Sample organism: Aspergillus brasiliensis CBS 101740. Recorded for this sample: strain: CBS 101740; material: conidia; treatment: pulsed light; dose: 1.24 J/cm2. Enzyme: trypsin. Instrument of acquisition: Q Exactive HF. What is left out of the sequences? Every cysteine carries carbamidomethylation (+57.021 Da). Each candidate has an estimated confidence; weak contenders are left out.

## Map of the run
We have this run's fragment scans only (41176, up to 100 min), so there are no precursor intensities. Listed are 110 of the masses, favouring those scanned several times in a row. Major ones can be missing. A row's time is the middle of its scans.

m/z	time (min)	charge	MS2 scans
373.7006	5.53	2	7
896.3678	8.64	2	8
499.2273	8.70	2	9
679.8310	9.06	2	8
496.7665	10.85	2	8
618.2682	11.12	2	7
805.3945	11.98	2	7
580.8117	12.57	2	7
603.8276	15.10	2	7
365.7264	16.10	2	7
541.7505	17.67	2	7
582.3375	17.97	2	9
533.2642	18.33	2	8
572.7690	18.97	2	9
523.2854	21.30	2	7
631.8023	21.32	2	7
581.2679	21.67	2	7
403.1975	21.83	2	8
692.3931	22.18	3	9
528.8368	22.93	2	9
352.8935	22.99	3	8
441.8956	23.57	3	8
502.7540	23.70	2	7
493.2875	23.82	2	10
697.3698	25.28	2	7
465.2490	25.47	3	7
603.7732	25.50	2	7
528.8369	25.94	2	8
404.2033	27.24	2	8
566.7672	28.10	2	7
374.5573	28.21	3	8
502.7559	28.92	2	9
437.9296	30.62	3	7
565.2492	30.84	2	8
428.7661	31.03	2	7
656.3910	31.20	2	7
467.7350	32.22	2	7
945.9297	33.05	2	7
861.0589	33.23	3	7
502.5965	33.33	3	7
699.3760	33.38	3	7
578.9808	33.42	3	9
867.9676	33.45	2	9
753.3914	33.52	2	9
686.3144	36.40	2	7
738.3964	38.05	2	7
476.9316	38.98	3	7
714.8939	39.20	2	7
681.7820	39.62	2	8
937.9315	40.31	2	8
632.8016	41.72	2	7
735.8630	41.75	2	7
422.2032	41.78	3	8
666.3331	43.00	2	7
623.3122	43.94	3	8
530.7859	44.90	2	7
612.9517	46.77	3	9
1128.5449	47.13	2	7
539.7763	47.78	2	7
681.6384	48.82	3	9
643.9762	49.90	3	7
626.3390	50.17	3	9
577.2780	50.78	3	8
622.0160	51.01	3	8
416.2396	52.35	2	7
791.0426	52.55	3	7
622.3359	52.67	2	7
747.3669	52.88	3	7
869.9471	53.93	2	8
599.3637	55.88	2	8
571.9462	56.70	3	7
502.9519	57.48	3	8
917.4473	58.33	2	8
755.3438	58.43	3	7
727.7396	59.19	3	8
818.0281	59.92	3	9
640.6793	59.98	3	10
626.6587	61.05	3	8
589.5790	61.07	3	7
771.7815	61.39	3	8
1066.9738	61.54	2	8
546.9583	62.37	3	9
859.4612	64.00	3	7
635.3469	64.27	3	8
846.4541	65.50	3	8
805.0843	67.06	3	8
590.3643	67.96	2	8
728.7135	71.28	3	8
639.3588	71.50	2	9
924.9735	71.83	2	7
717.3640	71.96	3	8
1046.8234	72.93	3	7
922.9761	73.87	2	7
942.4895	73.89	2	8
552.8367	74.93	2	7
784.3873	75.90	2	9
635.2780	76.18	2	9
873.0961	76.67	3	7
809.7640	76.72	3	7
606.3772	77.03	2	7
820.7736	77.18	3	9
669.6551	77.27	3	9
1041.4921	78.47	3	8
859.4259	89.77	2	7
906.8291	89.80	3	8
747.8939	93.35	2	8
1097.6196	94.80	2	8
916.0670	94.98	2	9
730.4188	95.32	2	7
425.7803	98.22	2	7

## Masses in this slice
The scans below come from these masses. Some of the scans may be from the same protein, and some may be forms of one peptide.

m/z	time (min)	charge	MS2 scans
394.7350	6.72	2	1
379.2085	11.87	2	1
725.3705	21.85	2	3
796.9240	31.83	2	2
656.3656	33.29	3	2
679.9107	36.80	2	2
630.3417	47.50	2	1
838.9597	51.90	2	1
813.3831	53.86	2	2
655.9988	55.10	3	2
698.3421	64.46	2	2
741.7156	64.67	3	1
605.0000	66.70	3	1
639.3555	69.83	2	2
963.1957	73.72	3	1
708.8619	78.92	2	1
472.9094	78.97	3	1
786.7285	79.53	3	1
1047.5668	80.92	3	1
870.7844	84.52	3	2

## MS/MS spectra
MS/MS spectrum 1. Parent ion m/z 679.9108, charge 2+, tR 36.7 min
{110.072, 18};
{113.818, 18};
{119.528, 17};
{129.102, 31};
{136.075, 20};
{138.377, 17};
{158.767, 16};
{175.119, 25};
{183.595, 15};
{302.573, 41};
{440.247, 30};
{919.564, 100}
Explained peaks:
175.119: y1 +R
919.564: y8
440.247: b4
Possible identities: {"KPVDPPPIVQIR": "60%", "anything else": "40%"}
Protein: Velvet domain-containing protein (ASPBRDRAFT_598754, A0A1L9UH14), if the peptide is right

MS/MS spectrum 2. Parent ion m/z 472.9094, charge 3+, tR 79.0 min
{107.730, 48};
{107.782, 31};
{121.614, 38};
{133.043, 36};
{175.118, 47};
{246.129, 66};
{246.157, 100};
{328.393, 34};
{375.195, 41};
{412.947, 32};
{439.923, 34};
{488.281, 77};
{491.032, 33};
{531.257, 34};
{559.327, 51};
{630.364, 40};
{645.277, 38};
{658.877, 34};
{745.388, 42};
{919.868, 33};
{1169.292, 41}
Explained peaks:
175.118: y1 +R
246.157: y2 +A
375.195: y3 +E
488.281: y4 +L
559.327: y5 +A
630.364: y6 +A
745.388: y7 +D
133.043: a1
246.129: a2
Possible identities: {"CIDGLIDAALEAR": "99%"}
Protein: Amine oxidase domain-containing protein (ASPBRDRAFT_38309, A0A1L9UWC2)

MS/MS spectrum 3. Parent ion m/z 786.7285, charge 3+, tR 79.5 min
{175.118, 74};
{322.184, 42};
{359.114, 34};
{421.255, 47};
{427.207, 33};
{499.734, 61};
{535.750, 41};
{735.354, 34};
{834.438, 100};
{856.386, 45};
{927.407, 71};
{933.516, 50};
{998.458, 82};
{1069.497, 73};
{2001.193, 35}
Explained peaks:
175.118: y1 +R
322.184: y2 +F
421.255: y3 +V
834.438: y7
933.516: y8 +V
856.386: b7
998.458: b9 +AA
499.734: b9(2+)
1069.497: b10 +A
Possible identities: {"M[Oxidation]ISHEELAAALDQVNDAIVFR": "90%"}
Protein: Eukaryotic translation initiation factor 3 subunit C (NIP1, A0A1L9UYV2)

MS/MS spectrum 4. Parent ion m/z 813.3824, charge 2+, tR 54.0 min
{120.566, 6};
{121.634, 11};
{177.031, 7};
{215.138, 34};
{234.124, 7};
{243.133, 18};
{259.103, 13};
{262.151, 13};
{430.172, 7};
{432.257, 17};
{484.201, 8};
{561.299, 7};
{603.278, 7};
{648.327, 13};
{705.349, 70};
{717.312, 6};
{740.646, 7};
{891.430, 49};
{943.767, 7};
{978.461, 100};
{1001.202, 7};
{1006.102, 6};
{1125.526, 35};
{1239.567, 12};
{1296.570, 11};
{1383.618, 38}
Explained peaks:
262.151: y2 +SR
432.257: y4 +GI
561.299: y5 +E
648.327: y6 +S
705.349: y7 +G
891.430: y8 +W
978.461: y9 +S
1125.526: y10 +F
1239.567: y11 +N
1383.618: y13 +SG
243.133: b2 +LE
484.201: b5-17
717.312: b7-18
215.138: a2
259.103: internal-SGN
Possible identities: {"LESGNFSWGSEGISR": "99%"}
Protein: 40S ribosomal protein S8 (ASPBRDRAFT_193785, A0A1L9UTP4)

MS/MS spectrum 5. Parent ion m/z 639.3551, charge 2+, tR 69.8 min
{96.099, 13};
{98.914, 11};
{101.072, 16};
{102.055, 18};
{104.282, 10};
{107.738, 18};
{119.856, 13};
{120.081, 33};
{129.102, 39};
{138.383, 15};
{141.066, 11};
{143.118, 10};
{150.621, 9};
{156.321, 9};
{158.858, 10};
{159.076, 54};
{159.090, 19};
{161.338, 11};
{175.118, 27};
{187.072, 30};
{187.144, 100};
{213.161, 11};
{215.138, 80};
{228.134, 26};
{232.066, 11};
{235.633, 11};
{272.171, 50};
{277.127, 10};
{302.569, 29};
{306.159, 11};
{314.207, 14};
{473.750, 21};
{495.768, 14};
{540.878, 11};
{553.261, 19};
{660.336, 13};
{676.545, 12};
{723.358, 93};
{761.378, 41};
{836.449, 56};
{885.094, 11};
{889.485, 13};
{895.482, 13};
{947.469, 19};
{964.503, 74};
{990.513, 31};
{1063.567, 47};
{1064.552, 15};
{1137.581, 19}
Explained peaks:
175.118: y1 +R
553.261: y4 +CAF
723.358: y6 +GL
836.449: y7 +I
964.503: y8 +Q
1063.567: y9 +V
215.138: b2 +TL
314.207: b3 +V
947.469: y8-17
187.144: a2
213.161: internal-LV
228.134: internal-VQ
101.072: imm. Q
120.081: imm. F
Possible identities: {"TLVQIGLCAFR": "99%"}
Protein: Eukaryotic translation initiation factor 3 subunit C (NIP1, A0A1L9UYV2)

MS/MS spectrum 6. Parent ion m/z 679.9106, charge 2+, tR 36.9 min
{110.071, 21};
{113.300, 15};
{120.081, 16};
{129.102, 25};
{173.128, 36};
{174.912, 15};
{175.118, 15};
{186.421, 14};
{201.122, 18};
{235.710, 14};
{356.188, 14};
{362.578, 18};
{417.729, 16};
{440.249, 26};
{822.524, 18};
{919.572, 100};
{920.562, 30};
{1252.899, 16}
Explained peaks:
175.118: y1 +R
822.524: y7
919.572: y8 +P
440.249: b4
Possible identities: {"KPVDPPPIVQIR": "90%"}
Protein: Velvet domain-containing protein (ASPBRDRAFT_598754, A0A1L9UH14)

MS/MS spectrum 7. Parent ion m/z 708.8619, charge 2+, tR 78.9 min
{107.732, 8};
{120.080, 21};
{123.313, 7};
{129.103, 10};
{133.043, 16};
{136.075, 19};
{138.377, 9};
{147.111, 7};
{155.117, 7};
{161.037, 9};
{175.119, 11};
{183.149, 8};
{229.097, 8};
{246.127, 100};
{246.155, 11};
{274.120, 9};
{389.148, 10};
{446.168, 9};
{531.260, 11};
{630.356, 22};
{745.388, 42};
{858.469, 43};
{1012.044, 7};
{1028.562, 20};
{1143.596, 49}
Same neutral mass as scan 2, at another charge and at about the same time. The peaks in common include that scan's y1, y2, y6 and y7.
Explained peaks:
175.119: y1 +R
246.155: y2 +A
630.356: y6
745.388: y7 +D
858.469: y8 +I
1028.562: y10 +GL
1143.596: y11 +D
274.120: b2 +CI
389.148: b3 +D
446.168: b4 +G
133.043: a1
246.127: a2
Possible identities: {"CIDGLIDAALEAR": "99%"}
Protein: Amine oxidase domain-containing protein (ASPBRDRAFT_38309, A0A1L9UWC2)

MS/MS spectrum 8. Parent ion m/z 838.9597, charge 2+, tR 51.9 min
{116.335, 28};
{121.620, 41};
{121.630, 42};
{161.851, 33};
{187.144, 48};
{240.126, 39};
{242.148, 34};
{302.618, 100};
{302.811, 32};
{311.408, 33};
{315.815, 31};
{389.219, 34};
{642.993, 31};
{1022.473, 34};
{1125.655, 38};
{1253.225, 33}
Explained peaks:
1125.655: y11
242.148: b2 +QL
389.219: b3 +F
Possible identities: {"QLFYSSTHVIGVGIR": "60%", "anything else": "40%"}
Protein: Amine oxidase domain-containing protein (ASPBRDRAFT_38309, A0A1L9UWC2), if the peptide is right

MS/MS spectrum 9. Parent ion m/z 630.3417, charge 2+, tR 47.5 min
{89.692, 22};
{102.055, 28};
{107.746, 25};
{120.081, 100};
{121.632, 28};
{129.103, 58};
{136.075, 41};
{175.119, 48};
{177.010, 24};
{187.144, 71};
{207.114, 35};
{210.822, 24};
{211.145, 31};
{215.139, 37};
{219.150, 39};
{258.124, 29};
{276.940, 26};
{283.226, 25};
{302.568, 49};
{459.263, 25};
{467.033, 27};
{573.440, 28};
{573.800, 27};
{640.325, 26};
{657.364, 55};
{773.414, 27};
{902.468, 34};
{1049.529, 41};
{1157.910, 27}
Explained peaks:
175.119: y1 +R
459.263: y4 +GQV
773.414: y7 +NIS
902.468: y8 +E
1049.529: y9 +F
573.800: y10(2+) +P
211.145: b2 +IP
102.055: imm. E
120.081: imm. F
Possible identities: {"IPFENISGQVR": "99%"}
Protein: DUF952 domain-containing protein (ASPBRDRAFT_206706, A0A1L9UMW0)

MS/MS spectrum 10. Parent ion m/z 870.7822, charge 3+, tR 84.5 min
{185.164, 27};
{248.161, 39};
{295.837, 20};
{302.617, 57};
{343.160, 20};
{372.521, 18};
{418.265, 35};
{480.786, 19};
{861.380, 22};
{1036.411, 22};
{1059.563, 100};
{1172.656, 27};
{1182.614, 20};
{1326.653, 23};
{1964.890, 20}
Explained peaks:
248.161: y2 +TK
418.265: y4 +GL
1059.563: y10
1172.656: y11 +I
185.164: a2
Possible identities: {"LVSTM[Oxidation]AVDYLAEQIGDQELVGLTK via the M+1 peak": "55%", "anything else": "45%"}
Protein: Amine oxidase domain-containing protein (ASPBRDRAFT_38309, A0A1L9UWC2), if the peptide is right

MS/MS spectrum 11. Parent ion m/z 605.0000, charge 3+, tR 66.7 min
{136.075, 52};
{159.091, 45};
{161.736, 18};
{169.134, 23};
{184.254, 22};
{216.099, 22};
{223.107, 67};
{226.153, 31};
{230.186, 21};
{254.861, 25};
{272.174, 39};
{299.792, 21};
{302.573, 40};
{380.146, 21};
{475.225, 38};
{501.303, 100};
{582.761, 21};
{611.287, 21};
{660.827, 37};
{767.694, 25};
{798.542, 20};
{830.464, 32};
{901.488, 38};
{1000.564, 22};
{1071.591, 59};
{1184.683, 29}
Explained peaks:
501.303: y4
830.464: y7 +DTL
901.488: y8 +A
1000.564: y9 +V
1071.591: y10 +A
1184.683: y11 +I
216.099: b3 +GGT
611.287: b7-18
226.153: internal-PK
159.091: imm. W
Possible identities: {"GGTGGIWIAVADTLPKEK": "90%"}
Protein: Amine oxidase domain-containing protein (ASPBRDRAFT_38309, A0A1L9UWC2)

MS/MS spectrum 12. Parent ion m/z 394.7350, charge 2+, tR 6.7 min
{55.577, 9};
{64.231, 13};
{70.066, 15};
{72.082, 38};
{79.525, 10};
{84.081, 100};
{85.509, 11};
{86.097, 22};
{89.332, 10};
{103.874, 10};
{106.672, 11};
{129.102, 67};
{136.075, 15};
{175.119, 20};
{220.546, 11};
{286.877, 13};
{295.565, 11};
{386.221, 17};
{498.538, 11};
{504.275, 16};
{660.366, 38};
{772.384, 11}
Explained peaks:
175.119: y1 +R
504.275: y4 +ELS
660.366: y6 +GV
386.221: precursor-17(2+)
72.082: imm. V
84.081: imm. K-17
86.097: imm. L/I
Possible identities: {"KGVELSR": "75%", "anything else": "25%"}
Protein: Eukaryotic translation initiation factor 3 subunit C (NIP1, A0A1L9UYV2), if the peptide is right

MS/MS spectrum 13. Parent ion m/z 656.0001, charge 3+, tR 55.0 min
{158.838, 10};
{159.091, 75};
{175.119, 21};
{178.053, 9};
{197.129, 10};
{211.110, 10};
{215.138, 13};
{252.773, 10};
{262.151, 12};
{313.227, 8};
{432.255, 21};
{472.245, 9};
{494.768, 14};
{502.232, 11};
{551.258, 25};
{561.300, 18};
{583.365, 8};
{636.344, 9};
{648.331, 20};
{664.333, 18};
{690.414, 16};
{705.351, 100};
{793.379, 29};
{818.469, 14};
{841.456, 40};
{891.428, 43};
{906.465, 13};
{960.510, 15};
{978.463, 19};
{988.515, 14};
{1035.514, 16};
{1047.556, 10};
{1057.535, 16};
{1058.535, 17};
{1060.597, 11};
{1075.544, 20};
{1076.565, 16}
Compared with scan 4, the neutral mass is about 340.23 Da heavier. The peaks in common include that scan's y2, y4, y5, y6, y7, y8 and y9. Shifted by that mass: that scan's b2 to 583.365 (b5 here).
Explained peaks:
175.119: y1 +R
262.151: y2 +S
432.255: y4 +GI
561.300: y5 +E
648.331: y6 +S
705.351: y7 +G
891.428: y8 +W
978.463: y9 +S
583.365: b5
841.456: b8 +SGN
988.515: b9 +F
494.768: b9(2+)
1075.544: b10 +S
1057.535: b10-18
1058.535: b10-17
1047.556: a10
159.091: imm. W
Possible identities: {"ALRLESGNFSWGSEGISR": "99%"}
Protein: 40S ribosomal protein S8 (ASPBRDRAFT_193785, A0A1L9UTP4)
Probably mixed in: HGVQELEIELQSQLSKK/3 at m/z 656.03, with b5 551.258, y6 690.414, b7 793.379, y7 818.469, b8 906.465, b9 1035.514, y9 1060.597

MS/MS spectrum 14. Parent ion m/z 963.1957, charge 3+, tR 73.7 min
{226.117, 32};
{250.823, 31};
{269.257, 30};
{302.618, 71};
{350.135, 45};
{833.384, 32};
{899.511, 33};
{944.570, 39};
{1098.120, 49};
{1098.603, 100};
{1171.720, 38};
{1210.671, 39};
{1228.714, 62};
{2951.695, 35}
Explained peaks:
944.570: y10
1171.720: y13 +GVA
1228.714: y14 +G
1098.120: y23(2+)
350.135: b3 +SFD
1210.671: y25-17(2+)
226.117: internal-PGA
Possible identities: {"SFDVNKPGAEIEELKGGVAGGSILTGVLK via the M+2 peak": "60%", "anything else": "40%"}
Protein: Eukaryotic translation initiation factor 2 subunit gamma (ASPBRDRAFT_66284, A0A1L9UHY7), if the peptide is right

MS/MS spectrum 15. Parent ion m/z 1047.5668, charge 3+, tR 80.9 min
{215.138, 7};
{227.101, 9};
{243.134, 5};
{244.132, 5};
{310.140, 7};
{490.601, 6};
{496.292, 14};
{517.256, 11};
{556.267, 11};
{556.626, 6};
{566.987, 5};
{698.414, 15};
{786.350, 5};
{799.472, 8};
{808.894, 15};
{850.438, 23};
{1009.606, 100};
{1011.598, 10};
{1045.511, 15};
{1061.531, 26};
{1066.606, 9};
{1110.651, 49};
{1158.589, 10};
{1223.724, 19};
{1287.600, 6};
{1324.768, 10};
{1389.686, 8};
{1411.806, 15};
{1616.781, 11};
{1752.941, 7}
Explained peaks:
698.414: y6
799.472: y7 +T
1009.606: y9 +PL
1110.651: y10 +T
1223.724: y11 +L
1324.768: y12 +T
1411.806: y13 +S
496.292: b4
850.438: b7 +PEQ
1061.531: b9 +PN
1158.589: b10 +P
1287.600: b11 +E
1616.781: b14 +TLD
808.894: b14(2+)
215.138: internal-TL
227.101: internal-PE
243.134: internal-EL
Possible identities: {"RPELPEQPNPETLDLSTLTPLTPEIIAR": "90%"}
Protein: Eukaryotic translation initiation factor 2 subunit gamma (ASPBRDRAFT_66284, A0A1L9UHY7)

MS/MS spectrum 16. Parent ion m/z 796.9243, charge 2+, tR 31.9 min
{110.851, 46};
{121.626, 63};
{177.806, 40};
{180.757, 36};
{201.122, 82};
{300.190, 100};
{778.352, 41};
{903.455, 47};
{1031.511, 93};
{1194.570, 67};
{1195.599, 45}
Explained peaks:
903.455: y10
1031.511: y12 +GA
1194.570: y13 +Y
201.122: b2 +TV
300.190: b3 +V
Possible identities: {"TVVVYGATGAQGGSVAR": "90%"}
Protein: NmrA-like domain-containing protein (ASPBRDRAFT_135301, A0A1L9U7E2)

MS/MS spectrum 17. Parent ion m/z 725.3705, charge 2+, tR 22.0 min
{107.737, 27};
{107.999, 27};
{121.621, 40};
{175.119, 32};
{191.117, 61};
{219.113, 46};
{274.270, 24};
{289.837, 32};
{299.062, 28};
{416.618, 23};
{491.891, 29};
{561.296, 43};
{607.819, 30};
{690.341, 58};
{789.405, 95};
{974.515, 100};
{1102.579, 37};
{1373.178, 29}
Explained peaks:
175.119: y1 +R
561.296: y5
690.341: y6 +E
789.405: y7 +V
974.515: y9 +GK
1102.579: y10 +Q
219.113: b2 +FA
191.117: a2
Possible identities: {"FAEQGKVESAVER": "99%"}
Protein: 40S ribosomal protein S8 (ASPBRDRAFT_193785, A0A1L9UTP4)

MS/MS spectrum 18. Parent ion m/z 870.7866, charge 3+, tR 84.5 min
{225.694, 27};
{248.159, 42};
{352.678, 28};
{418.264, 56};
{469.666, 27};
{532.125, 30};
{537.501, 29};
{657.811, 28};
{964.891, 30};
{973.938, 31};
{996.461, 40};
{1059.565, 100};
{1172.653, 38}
Explained peaks:
248.159: y2 +TK
418.264: y4 +GL
1059.565: y10
1172.653: y11 +I
996.461: b9
Possible identities: {"LVSTM[Oxidation]AVDYLAEQIGDQELVGLTK via the M+1 peak": "60%", "anything else": "40%"}
Protein: Amine oxidase domain-containing protein (ASPBRDRAFT_38309, A0A1L9UWC2), if the peptide is right

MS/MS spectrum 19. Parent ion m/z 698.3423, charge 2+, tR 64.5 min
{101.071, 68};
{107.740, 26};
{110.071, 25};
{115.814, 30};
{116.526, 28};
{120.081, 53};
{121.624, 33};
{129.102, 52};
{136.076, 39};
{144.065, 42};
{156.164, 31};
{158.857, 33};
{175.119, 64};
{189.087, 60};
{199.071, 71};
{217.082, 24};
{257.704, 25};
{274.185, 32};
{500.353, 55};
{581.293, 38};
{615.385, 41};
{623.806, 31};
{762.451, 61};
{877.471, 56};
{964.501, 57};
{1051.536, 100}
Explained peaks:
175.119: y1 +R
274.185: y2 +V
500.353: y4 +LI
615.385: y5 +D
762.451: y6 +F
877.471: y7 +D
964.501: y8 +S
1051.536: y9 +S
217.082: b2 +DT
581.293: y10-18(2+)
199.071: b2-18
189.087: a2
101.071: imm. Q
120.081: imm. F
Possible identities: {"DTQSSDFDLIVR": "99%"}
Protein: Velvet domain-containing protein (ASPBRDRAFT_598754, A0A1L9UH14)

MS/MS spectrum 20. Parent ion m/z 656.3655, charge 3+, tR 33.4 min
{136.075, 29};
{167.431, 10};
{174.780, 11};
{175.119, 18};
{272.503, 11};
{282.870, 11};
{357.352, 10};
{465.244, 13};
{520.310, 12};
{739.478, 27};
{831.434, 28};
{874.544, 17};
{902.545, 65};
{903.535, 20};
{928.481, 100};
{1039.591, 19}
Explained peaks:
175.119: y1 +R
831.434: y7
928.481: y8 +P
739.478: b7
902.545: b8 +Y
1039.591: b9 +H
520.310: b9(2+)
874.544: a8
136.075: imm. Y
Possible identities: {"TRVIVVAYHPSNNELVR": "90%"}
Protein: 40S ribosomal protein S8 (ASPBRDRAFT_193785, A0A1L9UTP4)

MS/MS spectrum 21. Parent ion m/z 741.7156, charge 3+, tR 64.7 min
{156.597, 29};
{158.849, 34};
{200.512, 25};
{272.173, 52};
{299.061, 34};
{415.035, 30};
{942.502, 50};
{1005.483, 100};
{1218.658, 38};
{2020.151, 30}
Explained peaks:
1005.483: y9
942.502: b8
1218.658: b10 +LY
Possible identities: {"EGERPFLILYPSTTEEVSR": "60%", "anything else": "40%"}
Protein: D-lactate dehydrogenase (cytochrome) (ASPBRDRAFT_48941, A0A1L9U4P0), if the peptide is right

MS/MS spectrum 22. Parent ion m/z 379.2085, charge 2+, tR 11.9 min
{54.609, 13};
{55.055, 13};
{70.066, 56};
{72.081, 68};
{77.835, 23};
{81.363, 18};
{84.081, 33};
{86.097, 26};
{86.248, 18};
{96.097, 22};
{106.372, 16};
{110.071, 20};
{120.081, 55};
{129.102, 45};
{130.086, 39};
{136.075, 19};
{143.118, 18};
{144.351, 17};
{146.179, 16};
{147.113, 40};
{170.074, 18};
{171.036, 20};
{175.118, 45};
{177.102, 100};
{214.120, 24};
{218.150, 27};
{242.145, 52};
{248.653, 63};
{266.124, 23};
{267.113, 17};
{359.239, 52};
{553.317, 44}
Explained peaks: nothing assigned
Possible identities: unassigned

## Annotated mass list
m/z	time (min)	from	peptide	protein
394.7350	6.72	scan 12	KGVELSR (uncertain)	NIP1, if the peptide is right
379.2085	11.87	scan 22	unknown	-
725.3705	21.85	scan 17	FAEQGKVESAVER	40S ribosomal protein S8 (A0A1L9UTP4)
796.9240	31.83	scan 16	TVVVYGATGAQGGSVAR	NmrA-like domain-containing protein (A0A1L9U7E2)
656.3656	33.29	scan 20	TRVIVVAYHPSNNELVR	40S ribosomal protein S8 (A0A1L9UTP4)
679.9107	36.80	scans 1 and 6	KPVDPPPIVQIR	Velvet domain-containing protein (A0A1L9UH14)
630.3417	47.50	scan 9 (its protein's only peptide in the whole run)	IPFENISGQVR	DUF952 domain-containing protein (A0A1L9UMW0) (rests on one peptide)
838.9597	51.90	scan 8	QLFYSSTHVIGVGIR (uncertain)	Amine oxidase domain-containing protein (A0A1L9UWC2), if the peptide is right
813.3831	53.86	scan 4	LESGNFSWGSEGISR	40S ribosomal protein S8 (A0A1L9UTP4)
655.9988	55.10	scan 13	ALRLESGNFSWGSEGISR	40S ribosomal protein S8 (A0A1L9UTP4)
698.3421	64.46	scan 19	DTQSSDFDLIVR	Velvet domain-containing protein (A0A1L9UH14)
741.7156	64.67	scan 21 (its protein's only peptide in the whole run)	EGERPFLILYPSTTEEVSR (uncertain)	D-lactate dehydrogenase (cytochrome) (A0A1L9U4P0), if the peptide is right (rests on one peptide)
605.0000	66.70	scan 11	GGTGGIWIAVADTLPKEK	Amine oxidase domain-containing protein (A0A1L9UWC2)
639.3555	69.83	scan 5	TLVQIGLCAFR	NIP1
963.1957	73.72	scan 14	SFDVNKPGAEIEELKGGVAGGSILTGVLK via the M+2 peak (uncertain)	Eukaryotic translation initiation factor 2 subunit gamma (A0A1L9UHY7), if the peptide is right
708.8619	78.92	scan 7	CIDGLIDAALEAR	Amine oxidase domain-containing protein (A0A1L9UWC2)
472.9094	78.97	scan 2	CIDGLIDAALEAR	Amine oxidase domain-containing protein (A0A1L9UWC2)
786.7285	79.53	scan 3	M[Oxidation]ISHEELAAALDQVNDAIVFR	NIP1
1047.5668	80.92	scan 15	RPELPEQPNPETLDLSTLTPLTPEIIAR	Eukaryotic translation initiation factor 2 subunit gamma (A0A1L9UHY7)
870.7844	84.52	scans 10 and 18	LVSTM[Oxidation]AVDYLAEQIGDQELVGLTK via the M+1 peak (uncertain)	Amine oxidase domain-containing protein (A0A1L9UWC2), if the peptide is right

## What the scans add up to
- Scans 2, 7 and 11: 2 peptides of Amine oxidase domain-containing protein (ASPBRDRAFT_38309, A0A1L9UWC2). These scans cover residues 143-155 and 238-255 of its 532 residues. Scans 8, 10 and 18 may belong here too.
- Scans 3 and 5: 2 peptides of Eukaryotic translation initiation factor 3 subunit C (NIP1, A0A1L9UYV2). These scans cover residues 541-551 and 752-772 of its 864 residues. Scan 12 may belong here too.
- Scans 4, 13, 17 and 20: 4 peptides of 40S ribosomal protein S8 (ASPBRDRAFT_193785, A0A1L9UTP4). These scans cover residues 57-74, 76-92 and 148-160 of its 200 residues.
- Scans 6 and 19: 2 peptides of Velvet domain-containing protein (ASPBRDRAFT_598754, A0A1L9UH14). These scans cover residues 14-25 and 42-53 of its 434 residues. Scan 1 may belong here too.